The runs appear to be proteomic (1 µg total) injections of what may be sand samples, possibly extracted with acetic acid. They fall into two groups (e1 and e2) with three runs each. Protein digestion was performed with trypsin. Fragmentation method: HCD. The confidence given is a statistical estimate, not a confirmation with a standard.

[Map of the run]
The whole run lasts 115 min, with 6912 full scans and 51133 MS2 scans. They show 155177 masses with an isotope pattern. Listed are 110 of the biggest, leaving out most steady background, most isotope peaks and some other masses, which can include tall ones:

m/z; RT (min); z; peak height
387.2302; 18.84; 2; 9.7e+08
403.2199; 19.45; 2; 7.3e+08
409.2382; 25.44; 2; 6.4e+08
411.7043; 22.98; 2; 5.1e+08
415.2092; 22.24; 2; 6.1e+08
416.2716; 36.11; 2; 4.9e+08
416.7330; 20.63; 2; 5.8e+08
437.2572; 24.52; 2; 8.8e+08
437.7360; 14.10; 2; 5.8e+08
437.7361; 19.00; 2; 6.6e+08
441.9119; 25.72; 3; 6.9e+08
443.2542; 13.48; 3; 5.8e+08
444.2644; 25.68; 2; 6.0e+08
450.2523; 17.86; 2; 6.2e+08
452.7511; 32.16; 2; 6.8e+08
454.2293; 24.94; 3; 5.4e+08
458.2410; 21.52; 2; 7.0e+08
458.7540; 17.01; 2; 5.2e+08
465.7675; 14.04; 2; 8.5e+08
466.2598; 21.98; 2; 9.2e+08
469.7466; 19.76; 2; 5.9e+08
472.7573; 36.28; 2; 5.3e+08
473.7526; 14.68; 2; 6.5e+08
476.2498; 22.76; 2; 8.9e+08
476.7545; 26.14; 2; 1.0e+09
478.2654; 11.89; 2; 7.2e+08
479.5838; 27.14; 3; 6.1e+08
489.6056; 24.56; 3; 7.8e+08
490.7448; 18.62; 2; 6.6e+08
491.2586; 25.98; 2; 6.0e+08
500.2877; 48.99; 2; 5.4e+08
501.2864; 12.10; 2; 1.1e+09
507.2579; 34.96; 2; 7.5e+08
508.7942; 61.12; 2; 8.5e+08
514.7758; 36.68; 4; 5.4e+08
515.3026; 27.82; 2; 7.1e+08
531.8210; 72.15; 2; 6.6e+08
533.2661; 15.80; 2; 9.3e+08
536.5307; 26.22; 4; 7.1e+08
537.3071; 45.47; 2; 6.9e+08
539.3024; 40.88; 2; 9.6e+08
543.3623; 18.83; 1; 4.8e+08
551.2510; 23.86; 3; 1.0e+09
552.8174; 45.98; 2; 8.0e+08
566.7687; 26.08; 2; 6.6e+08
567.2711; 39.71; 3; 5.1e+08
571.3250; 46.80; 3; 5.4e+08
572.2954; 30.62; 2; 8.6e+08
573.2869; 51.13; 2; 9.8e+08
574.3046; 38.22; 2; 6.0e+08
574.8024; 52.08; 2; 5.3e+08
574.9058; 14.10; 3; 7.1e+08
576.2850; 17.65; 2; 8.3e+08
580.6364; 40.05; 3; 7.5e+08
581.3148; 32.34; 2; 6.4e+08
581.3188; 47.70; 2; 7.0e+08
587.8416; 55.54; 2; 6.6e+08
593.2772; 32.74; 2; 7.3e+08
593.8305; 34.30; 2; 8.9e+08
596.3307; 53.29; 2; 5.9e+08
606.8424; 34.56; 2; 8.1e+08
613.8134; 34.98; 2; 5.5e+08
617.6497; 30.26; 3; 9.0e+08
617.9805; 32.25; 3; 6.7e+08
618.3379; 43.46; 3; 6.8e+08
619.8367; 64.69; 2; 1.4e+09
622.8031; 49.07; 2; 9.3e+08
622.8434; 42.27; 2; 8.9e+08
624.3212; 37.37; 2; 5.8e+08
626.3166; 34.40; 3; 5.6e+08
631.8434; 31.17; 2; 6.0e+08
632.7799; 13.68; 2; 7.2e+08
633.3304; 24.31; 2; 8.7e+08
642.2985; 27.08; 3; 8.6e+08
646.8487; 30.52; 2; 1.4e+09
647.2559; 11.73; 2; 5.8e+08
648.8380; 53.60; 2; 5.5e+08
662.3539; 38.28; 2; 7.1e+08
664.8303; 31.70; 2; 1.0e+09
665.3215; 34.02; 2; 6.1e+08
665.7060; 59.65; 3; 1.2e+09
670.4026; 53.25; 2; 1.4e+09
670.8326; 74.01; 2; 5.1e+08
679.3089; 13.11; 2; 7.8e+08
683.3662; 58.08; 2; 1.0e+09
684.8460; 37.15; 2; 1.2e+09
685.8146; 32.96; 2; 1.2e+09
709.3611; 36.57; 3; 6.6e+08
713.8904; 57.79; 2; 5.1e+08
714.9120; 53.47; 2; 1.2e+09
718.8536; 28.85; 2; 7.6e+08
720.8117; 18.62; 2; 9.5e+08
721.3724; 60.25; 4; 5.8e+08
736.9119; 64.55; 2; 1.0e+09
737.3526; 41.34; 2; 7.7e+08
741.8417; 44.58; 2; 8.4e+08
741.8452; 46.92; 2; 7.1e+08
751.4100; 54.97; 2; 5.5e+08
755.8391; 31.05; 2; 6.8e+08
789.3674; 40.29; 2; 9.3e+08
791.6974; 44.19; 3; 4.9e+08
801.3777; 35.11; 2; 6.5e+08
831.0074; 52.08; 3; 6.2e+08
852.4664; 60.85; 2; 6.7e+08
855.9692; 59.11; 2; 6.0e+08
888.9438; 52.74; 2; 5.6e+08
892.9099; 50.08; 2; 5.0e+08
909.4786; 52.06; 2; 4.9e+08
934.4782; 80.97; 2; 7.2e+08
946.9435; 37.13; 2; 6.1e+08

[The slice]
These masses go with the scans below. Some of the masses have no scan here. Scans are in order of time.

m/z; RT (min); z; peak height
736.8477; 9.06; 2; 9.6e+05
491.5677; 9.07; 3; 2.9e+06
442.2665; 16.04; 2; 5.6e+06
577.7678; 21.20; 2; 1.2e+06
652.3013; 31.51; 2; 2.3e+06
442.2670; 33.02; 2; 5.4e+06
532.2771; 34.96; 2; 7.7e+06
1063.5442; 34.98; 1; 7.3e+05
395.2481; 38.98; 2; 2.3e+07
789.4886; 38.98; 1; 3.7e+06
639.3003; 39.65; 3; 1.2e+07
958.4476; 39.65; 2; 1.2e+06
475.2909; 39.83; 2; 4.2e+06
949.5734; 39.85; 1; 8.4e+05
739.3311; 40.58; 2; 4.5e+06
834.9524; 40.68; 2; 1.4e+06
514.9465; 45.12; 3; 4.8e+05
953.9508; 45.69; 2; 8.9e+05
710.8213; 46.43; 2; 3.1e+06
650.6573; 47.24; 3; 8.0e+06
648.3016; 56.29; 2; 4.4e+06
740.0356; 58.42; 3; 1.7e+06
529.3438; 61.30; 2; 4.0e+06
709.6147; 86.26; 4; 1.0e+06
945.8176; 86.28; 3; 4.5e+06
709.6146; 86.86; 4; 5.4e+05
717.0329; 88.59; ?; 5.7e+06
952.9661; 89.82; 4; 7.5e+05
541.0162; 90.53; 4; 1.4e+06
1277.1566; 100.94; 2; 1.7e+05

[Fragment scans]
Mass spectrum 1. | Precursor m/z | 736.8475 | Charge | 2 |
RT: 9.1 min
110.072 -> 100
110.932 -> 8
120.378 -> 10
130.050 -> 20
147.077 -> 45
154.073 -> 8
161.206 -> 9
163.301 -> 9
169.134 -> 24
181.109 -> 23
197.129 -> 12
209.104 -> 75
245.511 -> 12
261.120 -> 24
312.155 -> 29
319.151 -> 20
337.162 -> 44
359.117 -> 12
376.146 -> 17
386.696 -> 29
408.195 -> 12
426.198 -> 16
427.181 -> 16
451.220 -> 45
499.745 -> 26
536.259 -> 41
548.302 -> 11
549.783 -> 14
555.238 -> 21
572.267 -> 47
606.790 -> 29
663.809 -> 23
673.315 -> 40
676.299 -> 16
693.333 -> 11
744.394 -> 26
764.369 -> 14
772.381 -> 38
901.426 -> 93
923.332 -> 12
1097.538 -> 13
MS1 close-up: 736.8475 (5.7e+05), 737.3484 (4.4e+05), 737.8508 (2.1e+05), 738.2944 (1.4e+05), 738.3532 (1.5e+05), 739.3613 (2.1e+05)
Identified fragments: y1 (147.077) | y2 (261.120) | y3 (376.146) | y5 (572.267) | b2 (209.104) | b3 (337.162) | b4 (408.195) | b5 (536.259) | b6 (673.315) | b7 (772.381) | b7(2+) (386.696) | b8 (901.426) | b8(2+) (451.220) | b9(2+) (499.745) | b10 (1097.538) | b11(2+) (606.790) | b12(2+) (663.809) | y1-17 (130.050) | y3-17 (359.117) | y5-17 (555.238) | b3-18 (319.151) | a2 (181.109) | a7 (744.394) | internal PV-28 (169.134) | internal PV (197.129) | internal PVD (312.155) | internal PVDN (426.198) | imm. H (110.072)
Putative peptide: HAQAQHVEPVDNQ
Assignment confidence: 0.99

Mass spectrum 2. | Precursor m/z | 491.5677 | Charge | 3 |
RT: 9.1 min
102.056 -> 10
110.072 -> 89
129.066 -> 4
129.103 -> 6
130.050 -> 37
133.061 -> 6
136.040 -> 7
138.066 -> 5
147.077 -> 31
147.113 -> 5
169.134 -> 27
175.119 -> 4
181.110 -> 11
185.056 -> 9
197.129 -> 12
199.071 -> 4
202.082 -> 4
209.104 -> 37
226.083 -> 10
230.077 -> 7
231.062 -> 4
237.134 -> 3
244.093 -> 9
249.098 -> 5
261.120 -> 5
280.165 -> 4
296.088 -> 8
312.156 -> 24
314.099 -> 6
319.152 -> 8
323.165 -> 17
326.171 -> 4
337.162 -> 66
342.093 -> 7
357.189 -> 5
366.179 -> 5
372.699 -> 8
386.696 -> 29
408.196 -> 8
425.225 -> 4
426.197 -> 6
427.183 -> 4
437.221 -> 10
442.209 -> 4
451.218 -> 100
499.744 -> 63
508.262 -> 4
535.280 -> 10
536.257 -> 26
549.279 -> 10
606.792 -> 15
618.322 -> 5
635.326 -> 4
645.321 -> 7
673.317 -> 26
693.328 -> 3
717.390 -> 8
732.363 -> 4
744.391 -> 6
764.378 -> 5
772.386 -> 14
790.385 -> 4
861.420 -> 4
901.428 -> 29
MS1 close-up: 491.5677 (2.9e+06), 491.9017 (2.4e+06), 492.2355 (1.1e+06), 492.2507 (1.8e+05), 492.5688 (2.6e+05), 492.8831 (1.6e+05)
Same neutral mass as scan 1, in a different charge state and at about the same time. Recurring here: that scan's b7, b7(2+), b8, b8(2+), b9(2+), b11(2+), y1 and y2.
Identified fragments: y1 (147.077) | y2 (261.120) | b2 (209.104) | b3 (337.162) | b4 (408.196) | b5 (536.257) | b6 (673.317) | b7 (772.386) | b7(2+) (386.696) | b8 (901.428) | b8(2+) (451.218) | b9(2+) (499.744) | b10(2+) (549.279) | b11(2+) (606.792) | y1-18 (129.066) | y1-17 (130.050) | y2-17 (244.093) | b3-18 (319.152) | b8-18(2+) (442.209) | a2 (181.110) | a5 (508.262) | a6 (645.321) | a7 (744.391) | internal PV-28 (169.134) | internal PV (197.129) | internal DN-28 (202.082) | internal DN (230.077) | internal HV (237.134) | internal PVD (312.156) | internal VEP (326.171) | internal HVE (366.179) | internal PVDN (426.197) | imm. E (102.056) | imm. H (110.072)
Putative peptide: HAQAQHVEPVDNQ
Assignment confidence: 0.99

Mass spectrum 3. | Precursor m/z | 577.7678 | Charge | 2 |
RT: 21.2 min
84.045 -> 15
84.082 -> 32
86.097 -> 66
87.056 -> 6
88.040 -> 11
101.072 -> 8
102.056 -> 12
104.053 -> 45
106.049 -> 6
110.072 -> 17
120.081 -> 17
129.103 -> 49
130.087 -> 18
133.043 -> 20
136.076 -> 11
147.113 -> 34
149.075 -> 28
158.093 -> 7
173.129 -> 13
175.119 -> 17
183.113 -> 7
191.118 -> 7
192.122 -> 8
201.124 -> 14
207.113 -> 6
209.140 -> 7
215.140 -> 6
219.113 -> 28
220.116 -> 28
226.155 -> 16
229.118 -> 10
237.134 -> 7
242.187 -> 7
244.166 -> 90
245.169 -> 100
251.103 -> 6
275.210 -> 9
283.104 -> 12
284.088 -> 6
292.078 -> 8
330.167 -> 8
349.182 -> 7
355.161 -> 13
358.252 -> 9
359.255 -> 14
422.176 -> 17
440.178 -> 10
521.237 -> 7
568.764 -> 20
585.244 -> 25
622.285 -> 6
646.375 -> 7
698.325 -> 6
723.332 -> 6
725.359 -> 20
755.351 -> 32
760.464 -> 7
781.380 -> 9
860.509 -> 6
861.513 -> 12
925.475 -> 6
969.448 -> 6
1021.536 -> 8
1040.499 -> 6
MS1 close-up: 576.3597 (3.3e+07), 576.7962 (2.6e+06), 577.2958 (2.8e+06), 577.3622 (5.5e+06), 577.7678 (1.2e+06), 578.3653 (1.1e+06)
Identified fragments: y1 (175.119) | y3 (422.176) | y4 (585.244) | y5 (698.325) | y6 (755.351) | y8 (969.448) | b3-18 (283.104) | b3-17 (284.088) | b5-17 (440.178) | a1 (101.072) | a2 (158.093) | precursor-18(2+) (568.764) | imm. Q-17 (84.045) | imm. L/I (86.097) | imm. D (88.040) | imm. C(cam) (133.043) | imm. Y (136.076)
Putative peptide: QGDVGIYSC(cam)R
Assignment confidence: 0.99
Probable second peptide in the scan: LDTVTNTAYR [z=2] - b2 (229.118) | b3 (330.167) | y6 (725.359) | y8 (925.475) | y9 (1040.499)

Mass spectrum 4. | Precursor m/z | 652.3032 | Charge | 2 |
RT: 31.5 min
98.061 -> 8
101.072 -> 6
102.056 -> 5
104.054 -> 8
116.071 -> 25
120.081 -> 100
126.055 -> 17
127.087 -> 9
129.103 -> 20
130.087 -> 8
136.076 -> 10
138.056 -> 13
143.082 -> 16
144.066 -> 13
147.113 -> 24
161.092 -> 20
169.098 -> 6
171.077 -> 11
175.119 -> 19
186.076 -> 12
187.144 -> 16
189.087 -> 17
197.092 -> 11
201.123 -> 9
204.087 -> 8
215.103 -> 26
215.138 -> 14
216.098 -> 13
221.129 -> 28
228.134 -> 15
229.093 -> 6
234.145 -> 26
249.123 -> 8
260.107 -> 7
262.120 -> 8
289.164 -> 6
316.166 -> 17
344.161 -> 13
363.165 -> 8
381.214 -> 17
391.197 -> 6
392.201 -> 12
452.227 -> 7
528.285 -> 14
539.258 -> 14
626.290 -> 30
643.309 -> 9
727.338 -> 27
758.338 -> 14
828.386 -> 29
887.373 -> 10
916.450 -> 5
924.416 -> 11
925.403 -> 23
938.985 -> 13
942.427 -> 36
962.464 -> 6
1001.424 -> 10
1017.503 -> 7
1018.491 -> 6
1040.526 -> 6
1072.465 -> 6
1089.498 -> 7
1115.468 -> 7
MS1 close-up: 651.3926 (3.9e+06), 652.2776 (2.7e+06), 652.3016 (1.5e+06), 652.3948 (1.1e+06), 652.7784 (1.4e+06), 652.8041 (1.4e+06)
Identified fragments: y1 (175.119) | y2 (289.164) | y3 (452.227) | y4 (539.258) | y5 (626.290) | y6 (727.338) | y7 (828.386) | y8 (942.427) | y9 (1089.498) | b2 (215.103) | y8-18 (924.416) | y8-17 (925.403) | y9-17 (1072.465) | b2-18 (197.092) | b3-18 (344.161) | internal TFN (363.165) | imm. F (120.081) | imm. Y (136.076)
Putative peptide: (ac)-ATFNTTSSYNR
Assignment confidence: 0.99
Probable second peptide in the scan: STNNEDDFFSK [z=2] - y1 (147.113) | b2 (189.087) | y2 (234.145) | y3 (381.214) | y4 (528.285) | y5 (643.309) | y6 (758.338) | y8 (1001.424) | y9 (1115.468)

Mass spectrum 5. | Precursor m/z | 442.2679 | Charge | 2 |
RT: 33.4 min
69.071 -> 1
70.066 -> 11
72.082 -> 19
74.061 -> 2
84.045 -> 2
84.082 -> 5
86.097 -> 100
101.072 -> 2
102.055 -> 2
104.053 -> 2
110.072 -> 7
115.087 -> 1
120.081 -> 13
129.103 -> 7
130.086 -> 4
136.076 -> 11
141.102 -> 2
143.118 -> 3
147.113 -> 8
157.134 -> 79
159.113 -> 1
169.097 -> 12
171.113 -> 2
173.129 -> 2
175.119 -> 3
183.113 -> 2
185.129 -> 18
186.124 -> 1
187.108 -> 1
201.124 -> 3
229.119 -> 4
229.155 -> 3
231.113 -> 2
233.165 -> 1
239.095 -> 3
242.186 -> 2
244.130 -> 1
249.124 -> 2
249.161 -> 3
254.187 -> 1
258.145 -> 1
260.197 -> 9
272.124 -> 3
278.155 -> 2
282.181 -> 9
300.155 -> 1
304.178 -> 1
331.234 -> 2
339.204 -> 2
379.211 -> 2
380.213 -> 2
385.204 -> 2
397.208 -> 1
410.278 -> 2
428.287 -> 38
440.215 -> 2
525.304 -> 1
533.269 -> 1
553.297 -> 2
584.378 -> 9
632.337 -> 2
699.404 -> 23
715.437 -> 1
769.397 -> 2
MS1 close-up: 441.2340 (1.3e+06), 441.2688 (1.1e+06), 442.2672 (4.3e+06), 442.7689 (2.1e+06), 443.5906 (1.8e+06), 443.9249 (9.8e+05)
Identified fragments: y1 (147.113) | y2 (260.197) | y3 (331.234) | y4 (428.287) | y6 (584.378) | y7 (699.404) | b2 (185.129) | b3 (300.155) | b6 (553.297) | y1-18 (129.103) | y1-17 (130.086) | y2-18 (242.186) | y4-18 (410.278) | a2 (157.134) | a6 (525.304) | internal PA-28 (141.102) | internal PA (169.097) | internal LD-28 (201.124) | internal LD (229.119) | internal DGV (272.124) | internal PAL (282.181) | imm. P (70.066) | imm. V (72.082) | imm. K-17 (84.082) | imm. L/I (86.097)
Putative peptide: ALDGVPALK
Assignment confidence: 0.99

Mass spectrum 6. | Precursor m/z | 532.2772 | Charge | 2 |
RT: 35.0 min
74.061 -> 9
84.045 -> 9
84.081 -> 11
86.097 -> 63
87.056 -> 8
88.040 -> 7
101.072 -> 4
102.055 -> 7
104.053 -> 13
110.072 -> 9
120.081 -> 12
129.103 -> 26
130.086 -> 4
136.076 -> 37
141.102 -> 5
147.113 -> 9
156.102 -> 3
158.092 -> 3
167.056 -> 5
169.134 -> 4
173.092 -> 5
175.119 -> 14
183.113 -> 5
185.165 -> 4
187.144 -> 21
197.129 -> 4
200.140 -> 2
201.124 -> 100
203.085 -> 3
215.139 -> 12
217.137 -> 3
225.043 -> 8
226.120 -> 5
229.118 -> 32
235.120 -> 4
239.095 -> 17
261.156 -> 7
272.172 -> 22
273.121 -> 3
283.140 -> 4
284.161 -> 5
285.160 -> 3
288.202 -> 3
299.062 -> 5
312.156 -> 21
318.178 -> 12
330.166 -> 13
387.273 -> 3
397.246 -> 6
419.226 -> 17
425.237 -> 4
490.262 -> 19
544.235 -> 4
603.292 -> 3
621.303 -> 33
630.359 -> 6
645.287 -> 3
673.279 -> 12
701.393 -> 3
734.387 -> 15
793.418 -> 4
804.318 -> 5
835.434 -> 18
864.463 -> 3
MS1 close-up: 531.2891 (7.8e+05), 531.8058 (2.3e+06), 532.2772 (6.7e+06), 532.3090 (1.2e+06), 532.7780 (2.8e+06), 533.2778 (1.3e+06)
Identified fragments: y1 (147.113) | y2 (261.156) | y3 (318.178) | y4 (419.226) | y5 (490.262) | y6 (621.303) | y7 (734.387) | y8 (835.434) | b2 (229.118) | b3 (330.166) | y1-18 (129.103) | y1-17 (130.086) | y6-18 (603.292) | b3-18 (312.156) | b4-18 (425.237) | a1 (88.040) | a2 (201.124) | internal AT (173.092) | internal LT-28 (187.144) | internal LT-18 (197.129) | internal MA (203.085) | internal LT (215.139) | internal TGN (273.121) | imm. T (74.061) | imm. K-17 (84.081) | imm. L/I (86.097) | imm. N (87.056) | imm. M (104.053)
Putative peptide: DLTLMATGNK
Assignment confidence: 0.99

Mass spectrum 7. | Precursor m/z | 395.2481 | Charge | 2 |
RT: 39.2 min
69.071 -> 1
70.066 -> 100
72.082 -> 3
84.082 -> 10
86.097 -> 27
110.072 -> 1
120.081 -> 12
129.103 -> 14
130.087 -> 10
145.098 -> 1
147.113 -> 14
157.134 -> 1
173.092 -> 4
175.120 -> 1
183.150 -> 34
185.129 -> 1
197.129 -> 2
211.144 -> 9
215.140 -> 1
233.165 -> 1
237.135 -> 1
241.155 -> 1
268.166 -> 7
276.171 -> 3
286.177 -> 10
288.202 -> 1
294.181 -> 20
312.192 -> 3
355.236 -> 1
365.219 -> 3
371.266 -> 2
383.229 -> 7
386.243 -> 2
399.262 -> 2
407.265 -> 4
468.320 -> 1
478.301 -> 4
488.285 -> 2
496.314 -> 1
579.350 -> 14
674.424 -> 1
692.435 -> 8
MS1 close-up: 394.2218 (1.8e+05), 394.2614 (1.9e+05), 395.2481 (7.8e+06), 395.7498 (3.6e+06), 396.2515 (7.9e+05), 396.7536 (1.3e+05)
Identified fragments: y1 (147.113) | y2 (294.181) | y3 (407.265) | y4 (478.301) | y5 (579.350) | y6 (692.435) | b2 (211.144) | b3 (312.192) | b4 (383.229) | b5 (496.314) | y1-18 (129.103) | y1-17 (130.087) | y2-18 (276.171) | y6-18 (674.424) | b4-18 (365.219) | a2 (183.150) | a4 (355.236) | a5 (468.320) | precursor-18(2+) (386.243) | internal TA-28 (145.098) | internal AI-28 (157.134) | internal TA (173.092) | internal AI (185.129) | internal LT-18 (197.129) | internal LT (215.140) | internal LTA-18 (268.166) | internal LTA (286.177) | internal LTAI (399.262) | imm. P (70.066) | imm. K-17 (84.082) | imm. L/I (86.097) | imm. F (120.081)
Putative peptide: PLTAIFK
Assignment confidence: 0.90

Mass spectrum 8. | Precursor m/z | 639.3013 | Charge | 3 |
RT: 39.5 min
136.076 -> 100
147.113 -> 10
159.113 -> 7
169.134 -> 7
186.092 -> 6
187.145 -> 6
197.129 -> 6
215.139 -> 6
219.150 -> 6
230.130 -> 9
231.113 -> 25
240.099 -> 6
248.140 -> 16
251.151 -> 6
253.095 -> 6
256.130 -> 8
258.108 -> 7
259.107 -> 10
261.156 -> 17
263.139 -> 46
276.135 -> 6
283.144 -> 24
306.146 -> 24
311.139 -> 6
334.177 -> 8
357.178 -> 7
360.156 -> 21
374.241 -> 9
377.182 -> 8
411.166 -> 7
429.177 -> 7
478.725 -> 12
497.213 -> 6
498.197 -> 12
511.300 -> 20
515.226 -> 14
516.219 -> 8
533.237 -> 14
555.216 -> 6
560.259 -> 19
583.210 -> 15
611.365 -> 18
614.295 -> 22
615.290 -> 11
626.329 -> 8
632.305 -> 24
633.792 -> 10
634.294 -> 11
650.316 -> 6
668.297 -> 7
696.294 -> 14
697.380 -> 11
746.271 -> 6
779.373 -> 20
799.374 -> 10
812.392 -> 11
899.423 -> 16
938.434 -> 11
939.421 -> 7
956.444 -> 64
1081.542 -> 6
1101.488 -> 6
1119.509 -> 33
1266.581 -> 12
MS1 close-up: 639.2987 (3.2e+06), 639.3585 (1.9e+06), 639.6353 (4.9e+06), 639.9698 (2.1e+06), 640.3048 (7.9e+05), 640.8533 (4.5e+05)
Identified fragments: y1 (147.113) | y2 (261.156) | y3 (374.241) | y4 (511.300) | y5 (626.329) | y7 (812.392) | y8 (899.423) | y9 (956.444) | y9(2+) (478.725) | y10 (1119.509) | y10(2+) (560.259) | y11 (1266.581) | y11(2+) (633.792) | b2 (276.135) | b3 (377.182) | b6 (650.316) | y9-18 (938.434) | y9-17 (939.421) | b2-17 (259.107) | b3-17 (360.156) | b5-18 (533.237) | b6-18 (632.305) | b7-18 (779.373) | a2 (248.140) | internal HI (251.151) | internal DH (253.095) | internal FY-28 (283.144) | internal FY (311.139) | internal SVF (334.177) | imm. Y (136.076) | y11(2+) 13C (634.294)
Putative peptide: QFTSSVFYGSDADHINK
Assignment confidence: 0.99

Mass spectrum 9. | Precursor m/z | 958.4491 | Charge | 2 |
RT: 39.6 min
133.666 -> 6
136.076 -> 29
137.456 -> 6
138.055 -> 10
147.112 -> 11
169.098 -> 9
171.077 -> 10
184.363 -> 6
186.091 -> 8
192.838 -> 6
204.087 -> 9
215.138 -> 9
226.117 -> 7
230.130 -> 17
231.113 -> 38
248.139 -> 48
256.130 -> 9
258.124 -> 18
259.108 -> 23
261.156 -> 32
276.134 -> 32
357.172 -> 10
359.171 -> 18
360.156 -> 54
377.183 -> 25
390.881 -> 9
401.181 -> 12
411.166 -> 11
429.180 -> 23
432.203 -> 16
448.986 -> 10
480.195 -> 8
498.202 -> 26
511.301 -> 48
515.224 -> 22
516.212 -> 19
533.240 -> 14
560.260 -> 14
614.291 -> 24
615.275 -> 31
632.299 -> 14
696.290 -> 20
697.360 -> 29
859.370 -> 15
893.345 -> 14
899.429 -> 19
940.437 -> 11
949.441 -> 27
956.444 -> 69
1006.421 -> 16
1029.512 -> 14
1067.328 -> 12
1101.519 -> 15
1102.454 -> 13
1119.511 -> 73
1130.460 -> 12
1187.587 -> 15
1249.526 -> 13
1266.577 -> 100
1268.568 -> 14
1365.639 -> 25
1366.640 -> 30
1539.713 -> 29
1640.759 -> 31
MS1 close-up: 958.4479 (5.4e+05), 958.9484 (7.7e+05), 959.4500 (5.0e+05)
The same neutral mass as scan 8, in a different charge state and at about the same time. The peaks in common include that scan's y1, y2, y4, y8, y9, y10, y10(2+) and y11.
Identified fragments: y1 (147.112) | y2 (261.156) | y4 (511.301) | y6 (697.360) | y8 (899.429) | y9 (956.444) | y10 (1119.511) | y10(2+) (560.260) | y11 (1266.577) | y12 (1365.639) | y14 (1539.713) | y15 (1640.759) | b2 (276.134) | b3 (377.183) | b2-18 (258.124) | b2-17 (259.108) | b3-18 (359.171) | b3-17 (360.156) | b5-18 (533.240) | b6-18 (632.299) | a2 (248.139) | precursor-18(2+) (949.441) | imm. Y (136.076) | y12 13C (1366.640)
Putative peptide: QFTSSVFYGSDADHINK
Assignment confidence: 0.99

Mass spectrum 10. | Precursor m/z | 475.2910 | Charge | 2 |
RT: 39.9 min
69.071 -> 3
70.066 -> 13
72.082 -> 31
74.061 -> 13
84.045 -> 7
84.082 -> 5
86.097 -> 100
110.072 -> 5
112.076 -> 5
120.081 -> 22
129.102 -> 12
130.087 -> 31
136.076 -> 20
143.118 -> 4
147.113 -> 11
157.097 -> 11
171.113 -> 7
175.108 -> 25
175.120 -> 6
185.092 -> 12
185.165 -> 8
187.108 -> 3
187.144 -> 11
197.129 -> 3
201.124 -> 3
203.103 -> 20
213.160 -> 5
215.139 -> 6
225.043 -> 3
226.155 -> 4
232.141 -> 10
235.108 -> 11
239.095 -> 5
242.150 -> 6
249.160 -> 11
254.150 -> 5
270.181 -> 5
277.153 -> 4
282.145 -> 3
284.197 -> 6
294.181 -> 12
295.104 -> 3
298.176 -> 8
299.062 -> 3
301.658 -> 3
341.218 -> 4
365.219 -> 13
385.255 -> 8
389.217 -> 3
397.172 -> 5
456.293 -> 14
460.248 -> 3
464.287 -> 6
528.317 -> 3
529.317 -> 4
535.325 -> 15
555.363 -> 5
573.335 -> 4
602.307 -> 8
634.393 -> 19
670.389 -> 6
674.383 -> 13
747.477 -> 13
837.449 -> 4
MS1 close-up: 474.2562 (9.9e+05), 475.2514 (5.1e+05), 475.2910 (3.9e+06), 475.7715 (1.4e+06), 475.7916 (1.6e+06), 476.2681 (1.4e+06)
Identified fragments: y1 (147.113) | y2 (294.181) | y3 (365.219) | y4 (464.287) | y5 (535.325) | y6 (634.393) | y7 (747.477) | b2 (203.103) | y1-18 (129.102) | y1-17 (130.087) | y2-17 (277.153) | b2-18 (185.092) | b3-18 (298.176) | a1 (74.061) | a2 (175.108) | internal VA-28 (143.118) | internal VA (171.113) | internal IV-28 (185.165) | internal TI-28 (187.144) | internal TI-18 (197.129) | internal IV (213.160) | internal TI (215.139) | internal AVA (242.150) | internal VAV (270.181) | internal IVA (284.197) | internal VAVA (341.218) | internal AVAF (389.217) | imm. V (72.082) | imm. K-17 (84.082) | imm. L/I (86.097) | imm. F (120.081)
Putative peptide: TTIVAVAFK
Assignment confidence: 0.99

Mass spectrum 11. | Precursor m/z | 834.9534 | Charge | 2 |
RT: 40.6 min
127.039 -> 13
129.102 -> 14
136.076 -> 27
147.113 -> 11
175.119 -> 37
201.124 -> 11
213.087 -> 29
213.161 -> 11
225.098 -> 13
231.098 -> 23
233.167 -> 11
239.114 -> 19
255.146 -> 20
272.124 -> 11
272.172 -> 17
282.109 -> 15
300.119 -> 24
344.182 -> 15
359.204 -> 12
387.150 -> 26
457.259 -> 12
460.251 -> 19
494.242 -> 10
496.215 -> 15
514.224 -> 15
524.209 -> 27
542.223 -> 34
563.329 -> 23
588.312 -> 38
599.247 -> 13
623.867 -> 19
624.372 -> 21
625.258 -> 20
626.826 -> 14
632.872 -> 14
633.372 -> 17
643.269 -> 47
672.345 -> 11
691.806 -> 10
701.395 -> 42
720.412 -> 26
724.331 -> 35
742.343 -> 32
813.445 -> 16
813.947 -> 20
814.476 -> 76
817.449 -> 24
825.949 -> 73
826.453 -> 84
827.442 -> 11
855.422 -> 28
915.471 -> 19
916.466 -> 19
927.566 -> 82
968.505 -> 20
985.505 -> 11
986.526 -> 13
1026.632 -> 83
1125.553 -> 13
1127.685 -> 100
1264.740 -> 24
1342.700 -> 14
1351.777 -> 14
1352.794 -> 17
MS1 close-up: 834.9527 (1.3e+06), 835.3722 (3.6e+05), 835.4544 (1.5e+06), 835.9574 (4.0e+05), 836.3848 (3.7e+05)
Identified fragments: y1 (175.119) | y2 (272.172) | y3 (359.204) | y4 (460.251) | y5 (588.312) | y6 (701.395) | y7 (814.476) | y8 (927.566) | y9 (1026.632) | y10 (1127.685) | y11 (1264.740) | y11(2+) (632.872) | y12 (1351.777) | b2 (231.098) | b5 (542.223) | b6 (643.269) | b7 (742.343) | b8 (855.422) | b9 (968.505) | y2-17 (255.146) | y11-18(2+) (623.867) | b2-18 (213.087) | b3-18 (300.119) | b4-18 (387.150) | b5-18 (524.209) | b6-18 (625.258) | b7-18 (724.331) | a5 (514.224) | precursor-18(2+) (825.949) | internal TV (201.124) | internal VL (213.161) | internal SH (225.098) | internal HT (239.114) | y11-18(2+) 13C (624.372) | y11(2+) 13C (633.372) | precursor-18(2+) 13C (826.453)
Putative peptide: (ac)-STSSHTVLLIQTSPR
Assignment confidence: 0.99

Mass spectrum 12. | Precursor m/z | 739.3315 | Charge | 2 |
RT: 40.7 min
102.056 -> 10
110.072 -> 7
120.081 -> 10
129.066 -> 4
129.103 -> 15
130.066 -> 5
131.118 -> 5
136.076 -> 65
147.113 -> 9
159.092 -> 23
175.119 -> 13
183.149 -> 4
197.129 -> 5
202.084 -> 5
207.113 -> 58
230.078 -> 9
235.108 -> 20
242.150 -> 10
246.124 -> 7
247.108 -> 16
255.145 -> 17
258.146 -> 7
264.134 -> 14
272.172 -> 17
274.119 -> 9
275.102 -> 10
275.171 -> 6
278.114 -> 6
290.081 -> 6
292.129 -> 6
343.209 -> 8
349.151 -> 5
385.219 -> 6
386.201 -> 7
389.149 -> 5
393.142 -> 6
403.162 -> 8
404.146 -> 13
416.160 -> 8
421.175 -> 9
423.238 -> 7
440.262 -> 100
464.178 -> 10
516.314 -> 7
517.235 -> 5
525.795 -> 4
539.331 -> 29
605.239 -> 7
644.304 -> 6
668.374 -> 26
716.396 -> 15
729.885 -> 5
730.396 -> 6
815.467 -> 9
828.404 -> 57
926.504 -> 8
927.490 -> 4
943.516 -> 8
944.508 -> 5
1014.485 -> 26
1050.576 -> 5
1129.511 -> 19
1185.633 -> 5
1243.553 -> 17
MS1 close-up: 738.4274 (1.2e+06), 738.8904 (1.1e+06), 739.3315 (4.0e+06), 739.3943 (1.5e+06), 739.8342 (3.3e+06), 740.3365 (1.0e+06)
Identified fragments: y1 (175.119) | y2 (272.172) | y3 (343.209) | y4 (440.262) | y5 (539.331) | y6 (668.374) | y7 (828.404) | y8 (1014.485) | y9 (1129.511) | y10 (1243.553) | b2 (235.108) | b3 (349.151) | b4 (464.178) | y2-17 (255.145) | y4-17 (423.238) | a2 (207.113) | internal VP (197.129) | internal ND-28 (202.084) | internal ND (230.078) | internal YN (278.114) | internal C(cam)E (290.081) | internal C(cam)EV (389.149) | internal YND (393.142) | internal NDW (416.160) | imm. E (102.056) | imm. Y (136.076) | imm. W (159.092)
Putative peptide: AYNDWC(cam)EVPAPR
Assignment confidence: 0.99
Probable second peptide in the scan: QYEIQVAELQQK [z=2] - y1 (147.113) | y2 (275.171) | b2 (292.129) | b3 (421.175) | y4 (516.314) | y6 (716.396) | y7 (815.467) | y8 (943.516)

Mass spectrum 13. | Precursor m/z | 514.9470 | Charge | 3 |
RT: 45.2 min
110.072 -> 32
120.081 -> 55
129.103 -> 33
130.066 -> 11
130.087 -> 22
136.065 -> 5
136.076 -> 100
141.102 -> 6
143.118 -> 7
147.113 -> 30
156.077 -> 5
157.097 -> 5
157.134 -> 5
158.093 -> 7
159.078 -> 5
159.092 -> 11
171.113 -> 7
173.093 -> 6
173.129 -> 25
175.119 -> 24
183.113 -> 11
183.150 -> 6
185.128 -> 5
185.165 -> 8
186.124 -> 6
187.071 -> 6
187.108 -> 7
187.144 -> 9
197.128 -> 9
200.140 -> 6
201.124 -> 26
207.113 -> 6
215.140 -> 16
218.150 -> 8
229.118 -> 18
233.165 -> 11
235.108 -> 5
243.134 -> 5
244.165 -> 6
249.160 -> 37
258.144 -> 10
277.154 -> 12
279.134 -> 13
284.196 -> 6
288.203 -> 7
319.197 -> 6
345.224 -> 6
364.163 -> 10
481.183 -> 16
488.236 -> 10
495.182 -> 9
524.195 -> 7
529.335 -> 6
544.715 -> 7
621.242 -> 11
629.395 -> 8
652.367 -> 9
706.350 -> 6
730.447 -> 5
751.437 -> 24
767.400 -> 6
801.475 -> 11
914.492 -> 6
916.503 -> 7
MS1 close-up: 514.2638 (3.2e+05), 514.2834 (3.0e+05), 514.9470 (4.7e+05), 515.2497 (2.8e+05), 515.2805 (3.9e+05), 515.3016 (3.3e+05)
Identified fragments: y1 (147.113) | b2 (201.124) | y1-18 (129.103) | y1-17 (130.087) | y2-17 (258.144) | b2-18 (183.113) | a2 (173.129) | imm. H (110.072)
Putative peptide: LSLETEHLTLMQK
Assignment confidence: 0.55

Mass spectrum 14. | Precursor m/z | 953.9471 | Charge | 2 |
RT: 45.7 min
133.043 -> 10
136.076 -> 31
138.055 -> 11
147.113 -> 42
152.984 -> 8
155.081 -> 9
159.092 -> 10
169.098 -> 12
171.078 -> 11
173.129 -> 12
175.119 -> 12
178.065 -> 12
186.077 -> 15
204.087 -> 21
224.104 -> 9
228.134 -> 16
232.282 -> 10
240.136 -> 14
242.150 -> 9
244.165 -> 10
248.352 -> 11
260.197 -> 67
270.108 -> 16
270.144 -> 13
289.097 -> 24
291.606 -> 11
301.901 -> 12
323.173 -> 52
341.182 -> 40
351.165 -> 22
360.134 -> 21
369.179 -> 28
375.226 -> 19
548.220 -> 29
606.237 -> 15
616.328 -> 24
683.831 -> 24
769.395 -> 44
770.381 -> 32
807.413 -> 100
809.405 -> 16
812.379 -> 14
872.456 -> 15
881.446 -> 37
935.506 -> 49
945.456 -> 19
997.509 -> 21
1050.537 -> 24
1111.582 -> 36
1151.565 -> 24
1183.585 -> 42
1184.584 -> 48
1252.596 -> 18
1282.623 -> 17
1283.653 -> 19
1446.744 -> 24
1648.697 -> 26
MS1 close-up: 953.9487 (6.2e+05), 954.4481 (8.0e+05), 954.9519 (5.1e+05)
Identified fragments: y1 (147.113) | y2 (260.197) | y3 (375.226) | y7 (807.413) | y8 (935.506) | y9 (1050.537) | y10 (1151.565) | y12(2+) (683.831) | b3 (270.108) | b4 (369.179) | b4-18 (351.165) | a4 (341.182) | internal PGMFD (548.220)
Putative peptide: (pyro)-QGTVGDNTTDKPGMFDLK
Assignment confidence: 0.99

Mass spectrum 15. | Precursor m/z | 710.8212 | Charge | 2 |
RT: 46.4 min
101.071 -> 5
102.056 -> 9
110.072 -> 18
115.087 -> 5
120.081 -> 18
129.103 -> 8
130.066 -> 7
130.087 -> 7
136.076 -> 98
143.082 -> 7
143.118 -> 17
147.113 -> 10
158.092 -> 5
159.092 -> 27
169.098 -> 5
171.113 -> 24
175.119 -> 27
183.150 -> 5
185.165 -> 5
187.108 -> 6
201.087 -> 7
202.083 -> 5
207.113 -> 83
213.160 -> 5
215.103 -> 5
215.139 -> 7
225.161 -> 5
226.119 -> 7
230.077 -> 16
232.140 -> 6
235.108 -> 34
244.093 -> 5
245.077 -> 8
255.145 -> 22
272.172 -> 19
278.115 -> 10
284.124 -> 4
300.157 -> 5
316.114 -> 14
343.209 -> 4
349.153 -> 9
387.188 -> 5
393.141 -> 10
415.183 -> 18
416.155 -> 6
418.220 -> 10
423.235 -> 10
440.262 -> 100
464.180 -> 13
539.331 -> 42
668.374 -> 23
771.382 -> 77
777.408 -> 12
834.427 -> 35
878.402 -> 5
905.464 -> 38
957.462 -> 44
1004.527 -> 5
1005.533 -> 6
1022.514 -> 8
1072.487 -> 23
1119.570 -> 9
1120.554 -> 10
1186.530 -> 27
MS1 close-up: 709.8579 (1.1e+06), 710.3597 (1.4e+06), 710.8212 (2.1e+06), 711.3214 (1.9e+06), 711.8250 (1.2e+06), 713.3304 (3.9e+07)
Compared with scan 12, the neutral mass is about 57.02 Da lighter. Shared peaks include that scan's b3, b4, y1, y2, y3, y4, y5 and y6. Moved by the same mass: scan 12's y7 to 771.382, y8 to 957.462, y9 to 1072.487, y10 to 1186.530.
Identified fragments: y1 (175.119) | y2 (272.172) | y3 (343.209) | y4 (440.262) | y5 (539.331) | y6 (668.374) | y7 (771.382) | y8 (957.462) | y9 (1072.487) | y10 (1186.530) | b2 (235.108) | b3 (349.153) | b4 (464.180) | y1-17 (158.092) | y2-17 (255.145) | y4-17 (423.235) | a2 (207.113) | internal PA (169.098) | internal ND-28 (202.083) | internal ND (230.077) | internal YN (278.115) | internal YND (393.141) | internal NDW (416.155) | imm. E (102.056) | imm. Y (136.076) | imm. W (159.092)
Putative peptide: AYNDWCEVPAPR
Assignment confidence: 0.99

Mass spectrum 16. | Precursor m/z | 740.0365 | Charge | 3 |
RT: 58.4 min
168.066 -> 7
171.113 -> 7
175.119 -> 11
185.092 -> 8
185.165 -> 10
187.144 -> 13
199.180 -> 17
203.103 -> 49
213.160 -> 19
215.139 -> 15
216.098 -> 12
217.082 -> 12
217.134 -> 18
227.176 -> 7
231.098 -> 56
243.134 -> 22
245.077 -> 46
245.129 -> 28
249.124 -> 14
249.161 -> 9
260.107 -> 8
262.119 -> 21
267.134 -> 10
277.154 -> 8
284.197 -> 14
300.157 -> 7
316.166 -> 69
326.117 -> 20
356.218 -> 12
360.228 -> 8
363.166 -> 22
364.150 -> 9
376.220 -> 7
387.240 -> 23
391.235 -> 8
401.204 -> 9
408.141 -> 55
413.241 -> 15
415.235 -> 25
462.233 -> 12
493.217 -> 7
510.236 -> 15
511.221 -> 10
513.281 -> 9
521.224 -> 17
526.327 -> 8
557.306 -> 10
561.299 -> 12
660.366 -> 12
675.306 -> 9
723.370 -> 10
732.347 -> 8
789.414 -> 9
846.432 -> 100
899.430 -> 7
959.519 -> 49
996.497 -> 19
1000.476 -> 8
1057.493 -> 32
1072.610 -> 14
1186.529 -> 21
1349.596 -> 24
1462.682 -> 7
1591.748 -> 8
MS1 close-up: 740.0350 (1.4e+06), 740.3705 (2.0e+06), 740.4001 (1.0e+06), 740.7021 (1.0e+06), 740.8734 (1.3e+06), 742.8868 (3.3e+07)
Identified fragments: y3 (376.220) | y4 (513.281) | y7 (899.430) | y8 (1000.476) | y9 (1057.493) | y10 (1186.529) | y11 (1349.596) | y11(2+) (675.306) | y12 (1462.682) | y13 (1591.748) | b2 (231.098) | b4 (401.204) | a2 (203.103) | internal LGI (284.197) | internal ELG (300.157) | internal IIE (356.218) | internal ELGI (413.241)
Putative peptide: TELGIIELYEGTEEQHTQK
Assignment confidence: 0.99

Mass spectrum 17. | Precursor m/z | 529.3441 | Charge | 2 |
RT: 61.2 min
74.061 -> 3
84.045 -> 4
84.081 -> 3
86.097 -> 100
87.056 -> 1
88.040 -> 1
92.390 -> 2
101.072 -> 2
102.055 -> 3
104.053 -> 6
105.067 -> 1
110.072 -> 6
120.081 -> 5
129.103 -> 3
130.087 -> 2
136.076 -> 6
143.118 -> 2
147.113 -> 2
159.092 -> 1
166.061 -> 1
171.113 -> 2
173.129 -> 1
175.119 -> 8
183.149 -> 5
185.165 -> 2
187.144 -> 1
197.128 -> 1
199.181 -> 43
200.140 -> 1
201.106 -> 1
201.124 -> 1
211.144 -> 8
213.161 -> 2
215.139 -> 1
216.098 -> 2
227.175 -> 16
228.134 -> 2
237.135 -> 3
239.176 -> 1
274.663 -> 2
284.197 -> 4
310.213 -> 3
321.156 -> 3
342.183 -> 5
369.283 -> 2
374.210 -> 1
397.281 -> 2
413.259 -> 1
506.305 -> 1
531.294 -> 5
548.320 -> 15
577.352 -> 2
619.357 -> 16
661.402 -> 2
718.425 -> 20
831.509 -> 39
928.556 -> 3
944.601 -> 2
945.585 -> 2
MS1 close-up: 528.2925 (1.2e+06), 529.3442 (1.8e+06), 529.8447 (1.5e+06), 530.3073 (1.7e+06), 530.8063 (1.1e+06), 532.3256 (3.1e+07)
Identified fragments: y1 (175.119) | y4 (548.320) | y4(2+) (274.663) | y5 (661.402) | y6 (718.425) | y7 (831.509) | y8 (944.601) | b2 (227.175) | b4 (397.281) | y2-17 (321.156) | y4-17 (531.294) | a2 (199.181) | internal LG-28 (143.118) | internal LG (171.113) | internal LP-28 (183.149) | internal LP (211.144) | internal ILG (284.197) | internal PLY (374.210) | imm. L/I (86.097) | imm. Y (136.076)
Putative peptide: IILGLPLYR
Assignment confidence: 0.99

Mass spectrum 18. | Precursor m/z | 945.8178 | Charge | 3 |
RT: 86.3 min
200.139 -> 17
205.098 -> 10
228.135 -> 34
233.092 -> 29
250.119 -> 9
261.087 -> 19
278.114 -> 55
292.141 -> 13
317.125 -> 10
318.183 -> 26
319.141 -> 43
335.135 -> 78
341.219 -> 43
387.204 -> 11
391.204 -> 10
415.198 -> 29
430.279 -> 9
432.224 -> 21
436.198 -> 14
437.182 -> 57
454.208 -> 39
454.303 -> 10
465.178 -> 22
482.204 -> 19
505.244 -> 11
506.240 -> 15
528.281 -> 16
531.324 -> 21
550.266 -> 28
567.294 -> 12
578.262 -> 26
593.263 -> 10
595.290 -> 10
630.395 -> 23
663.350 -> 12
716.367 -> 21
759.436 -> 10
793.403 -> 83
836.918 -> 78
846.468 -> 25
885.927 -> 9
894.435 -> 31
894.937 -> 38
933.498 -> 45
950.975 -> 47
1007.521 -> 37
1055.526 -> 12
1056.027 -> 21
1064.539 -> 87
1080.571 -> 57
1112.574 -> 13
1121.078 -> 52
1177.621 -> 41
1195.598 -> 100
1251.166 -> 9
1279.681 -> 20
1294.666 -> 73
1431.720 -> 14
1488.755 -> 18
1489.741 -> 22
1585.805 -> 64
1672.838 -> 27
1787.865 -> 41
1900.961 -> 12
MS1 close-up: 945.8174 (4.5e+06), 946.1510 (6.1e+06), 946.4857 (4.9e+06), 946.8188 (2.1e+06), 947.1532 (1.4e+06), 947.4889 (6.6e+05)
Identified fragments: y4 (430.279) | y5 (531.324) | y6 (630.395) | y7 (759.436) | y8 (846.468) | y9 (933.498) | y10 (1080.571) | y11 (1195.598) | y12 (1294.666) | y13 (1431.720) | y13(2+) (716.367) | y14 (1488.755) | y15 (1585.805) | y15(2+) (793.403) | y16 (1672.838) | y16(2+) (836.918) | y17 (1787.865) | y17(2+) (894.435) | y18 (1900.961) | y18(2+) (950.975) | y19(2+) (1007.521) | y20(2+) (1064.539) | y21(2+) (1121.078) | y22(2+) (1177.621) | y23(2+) (1251.166) | y24(2+) (1279.681) | b2 (278.114) | b3 (335.135) | b4 (482.204) | b5 (595.290) | y17-17(2+) (885.927) | y20-18(2+) (1055.526) | y20-17(2+) (1056.027) | y21-17(2+) (1112.574) | b2-17 (261.087) | b3-18 (317.125) | b4-17 (465.178) | b5-17 (578.262) | a2 (250.119) | a4 (454.208) | a5 (567.294) | internal IN-28 (200.139) | internal GF (205.098) | internal IN (228.135) | internal PGH (292.141) | internal GFL (318.183) | internal NGF (319.141) | internal LIN (341.219) | internal NGFL (432.224) | internal LINL (454.303) | internal PGHVD (506.240) | y17(2+) 13C (894.937)
Putative peptide: YNGFLINLIDSPGHVDFSSEVTAALR
Assignment confidence: 0.99

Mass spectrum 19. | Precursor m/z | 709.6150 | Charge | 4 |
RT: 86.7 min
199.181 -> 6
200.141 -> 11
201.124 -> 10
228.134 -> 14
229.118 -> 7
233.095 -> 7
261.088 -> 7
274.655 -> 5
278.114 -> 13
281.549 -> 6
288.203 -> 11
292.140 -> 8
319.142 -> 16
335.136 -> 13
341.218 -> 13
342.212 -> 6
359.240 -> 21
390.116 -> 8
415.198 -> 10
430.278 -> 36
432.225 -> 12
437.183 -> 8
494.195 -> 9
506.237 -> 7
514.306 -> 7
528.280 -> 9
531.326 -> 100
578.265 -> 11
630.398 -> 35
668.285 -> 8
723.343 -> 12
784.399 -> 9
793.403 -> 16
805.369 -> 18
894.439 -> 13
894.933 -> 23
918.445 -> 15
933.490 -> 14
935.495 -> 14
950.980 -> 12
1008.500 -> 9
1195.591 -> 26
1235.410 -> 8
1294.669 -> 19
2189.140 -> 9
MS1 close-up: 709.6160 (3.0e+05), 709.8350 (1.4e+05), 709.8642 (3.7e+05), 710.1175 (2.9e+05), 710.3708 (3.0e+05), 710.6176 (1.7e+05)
The same neutral mass as scan 18, in a different charge state and at about the same time. Shared peaks include that scan's y5, y6, y9, y11, y12, y15(2+), y17(2+) and y18(2+).
Identified fragments: y2 (288.203) | y3 (359.240) | y4 (430.278) | y5 (531.326) | y6 (630.398) | y9 (933.490) | y11 (1195.591) | y12 (1294.669) | y15(2+) (793.403) | y17(2+) (894.439) | y18(2+) (950.980) | b2 (278.114) | b3 (335.136) | b8 (935.495) | y3-17 (342.212) | y5-17 (514.306) | y15-18(2+) (784.399) | b2-17 (261.088) | b5-17 (578.265) | internal IN-28 (200.141) | internal VT (201.124) | internal IN (228.134) | internal ID (229.118) | internal PGH (292.140) | internal NGF (319.142) | internal LIN (341.218) | internal NGFL (432.225) | internal PGHVD (506.237) | y17(2+) 13C (894.933)
Putative peptide: YNGFLINLIDSPGHVDFSSEVTAALR
Assignment confidence: 0.99

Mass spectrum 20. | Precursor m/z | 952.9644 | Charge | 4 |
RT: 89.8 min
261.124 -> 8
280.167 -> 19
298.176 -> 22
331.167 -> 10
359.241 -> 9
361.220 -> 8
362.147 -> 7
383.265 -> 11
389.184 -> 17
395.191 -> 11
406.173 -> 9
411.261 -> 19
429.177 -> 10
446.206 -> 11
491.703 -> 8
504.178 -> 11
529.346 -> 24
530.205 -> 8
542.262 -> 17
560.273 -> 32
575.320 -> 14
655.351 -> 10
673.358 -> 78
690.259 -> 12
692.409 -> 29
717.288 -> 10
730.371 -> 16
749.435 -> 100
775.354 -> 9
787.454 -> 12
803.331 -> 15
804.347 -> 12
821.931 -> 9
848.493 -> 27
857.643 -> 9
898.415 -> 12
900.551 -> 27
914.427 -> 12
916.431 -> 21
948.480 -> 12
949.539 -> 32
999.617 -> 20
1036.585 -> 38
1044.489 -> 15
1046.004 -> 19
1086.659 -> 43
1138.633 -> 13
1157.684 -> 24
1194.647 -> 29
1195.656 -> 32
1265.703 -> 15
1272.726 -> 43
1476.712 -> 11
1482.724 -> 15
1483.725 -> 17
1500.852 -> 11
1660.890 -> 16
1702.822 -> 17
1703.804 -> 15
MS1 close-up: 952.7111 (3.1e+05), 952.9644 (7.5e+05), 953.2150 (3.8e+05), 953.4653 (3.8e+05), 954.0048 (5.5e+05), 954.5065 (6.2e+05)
Identified fragments: y3 (359.241) | y5 (529.346) | y6 (692.409) | y7 (749.435) | y8 (848.493) | y9 (949.539) | y10 (1036.585) | y12 (1194.647) | y13 (1265.703) | y15 (1482.724) | y17 (1702.822) | y20(2+) (1046.004) | b5 (560.273) | b6 (673.358) | b4-18 (429.177) | b5-18 (542.262) | b6-18 (655.351) | internal PY (261.124) | internal PSL-18 (280.167) | internal PSL (298.176) | internal PYQ (389.184) | internal QGYG (406.173) | internal PSLI (411.261) | internal PYQG (446.206) | y12 13C (1195.656) | y15 13C (1483.725)
Putative peptide: FDPSLIPEMGSMGLLGAPYQGYGC(cam)AGTSTVGYGLIAR isolated at M+2
Assignment confidence: 0.90

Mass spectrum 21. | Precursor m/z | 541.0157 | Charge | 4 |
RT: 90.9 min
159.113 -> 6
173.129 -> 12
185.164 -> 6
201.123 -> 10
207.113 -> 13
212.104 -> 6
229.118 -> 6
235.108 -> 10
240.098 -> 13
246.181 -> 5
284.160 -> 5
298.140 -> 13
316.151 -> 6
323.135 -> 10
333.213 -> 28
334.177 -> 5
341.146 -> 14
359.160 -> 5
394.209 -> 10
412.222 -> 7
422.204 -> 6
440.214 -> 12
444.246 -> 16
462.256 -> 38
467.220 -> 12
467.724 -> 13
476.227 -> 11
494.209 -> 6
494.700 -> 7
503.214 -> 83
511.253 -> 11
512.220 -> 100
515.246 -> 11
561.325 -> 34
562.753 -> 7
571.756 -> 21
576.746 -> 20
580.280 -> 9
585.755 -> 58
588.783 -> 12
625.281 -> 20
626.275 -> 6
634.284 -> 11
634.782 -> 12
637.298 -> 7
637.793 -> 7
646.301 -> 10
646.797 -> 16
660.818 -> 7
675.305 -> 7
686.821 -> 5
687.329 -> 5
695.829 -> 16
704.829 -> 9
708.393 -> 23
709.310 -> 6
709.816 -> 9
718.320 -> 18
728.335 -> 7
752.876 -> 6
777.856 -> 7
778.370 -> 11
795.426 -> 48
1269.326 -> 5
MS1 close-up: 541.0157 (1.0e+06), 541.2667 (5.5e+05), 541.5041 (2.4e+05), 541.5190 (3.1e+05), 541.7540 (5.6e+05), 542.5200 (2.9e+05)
Identified fragments: none made
Putative peptide: no peptide assigned

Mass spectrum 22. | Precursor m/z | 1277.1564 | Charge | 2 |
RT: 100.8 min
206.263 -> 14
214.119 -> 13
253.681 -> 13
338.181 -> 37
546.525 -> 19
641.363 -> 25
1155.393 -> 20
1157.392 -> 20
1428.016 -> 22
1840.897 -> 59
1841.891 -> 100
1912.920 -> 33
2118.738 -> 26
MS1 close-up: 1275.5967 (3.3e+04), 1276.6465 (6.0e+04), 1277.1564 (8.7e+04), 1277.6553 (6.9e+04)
Identified fragments: y2 (338.181) | y16 (1840.897) | b2 (214.119) | b6 (641.363) | y16 13C (1841.891)
Putative peptide: VNISNLAPTVISSDLEELFGDYR isolated at M+1
Assignment confidence: 0.60

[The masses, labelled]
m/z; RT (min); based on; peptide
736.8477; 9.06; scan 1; HAQAQHVEPVDNQ
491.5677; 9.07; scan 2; HAQAQHVEPVDNQ
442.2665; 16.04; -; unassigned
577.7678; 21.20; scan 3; QGDVGIYSC(cam)R
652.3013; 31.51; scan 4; (ac)-ATFNTTSSYNR
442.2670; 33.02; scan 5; ALDGVPALK
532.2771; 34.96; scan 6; DLTLMATGNK
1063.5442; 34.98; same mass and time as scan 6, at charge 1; DLTLMATGNK
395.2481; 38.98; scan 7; PLTAIFK
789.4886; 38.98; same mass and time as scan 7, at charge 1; PLTAIFK
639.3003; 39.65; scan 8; QFTSSVFYGSDADHINK
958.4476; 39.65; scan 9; QFTSSVFYGSDADHINK
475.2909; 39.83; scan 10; TTIVAVAFK
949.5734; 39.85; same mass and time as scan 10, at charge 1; TTIVAVAFK
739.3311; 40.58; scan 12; AYNDWC(cam)EVPAPR
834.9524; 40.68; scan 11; (ac)-STSSHTVLLIQTSPR
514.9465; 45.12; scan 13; LSLETEHLTLMQK (uncertain)
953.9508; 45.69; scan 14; (pyro)-QGTVGDNTTDKPGMFDLK
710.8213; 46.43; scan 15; AYNDWCEVPAPR
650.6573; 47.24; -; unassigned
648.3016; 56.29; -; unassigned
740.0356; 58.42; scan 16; TELGIIELYEGTEEQHTQK
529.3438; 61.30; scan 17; IILGLPLYR
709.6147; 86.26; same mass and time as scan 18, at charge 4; YNGFLINLIDSPGHVDFSSEVTAALR
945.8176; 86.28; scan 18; YNGFLINLIDSPGHVDFSSEVTAALR
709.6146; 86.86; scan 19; YNGFLINLIDSPGHVDFSSEVTAALR
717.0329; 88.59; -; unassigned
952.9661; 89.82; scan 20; FDPSLIPEMGSMGLLGAPYQGYGC(cam)AGTSTVGYGLIAR isolated at M+2
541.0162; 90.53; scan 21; unassigned
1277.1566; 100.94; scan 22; VNISNLAPTVISSDLEELFGDYR isolated at M+1 (uncertain)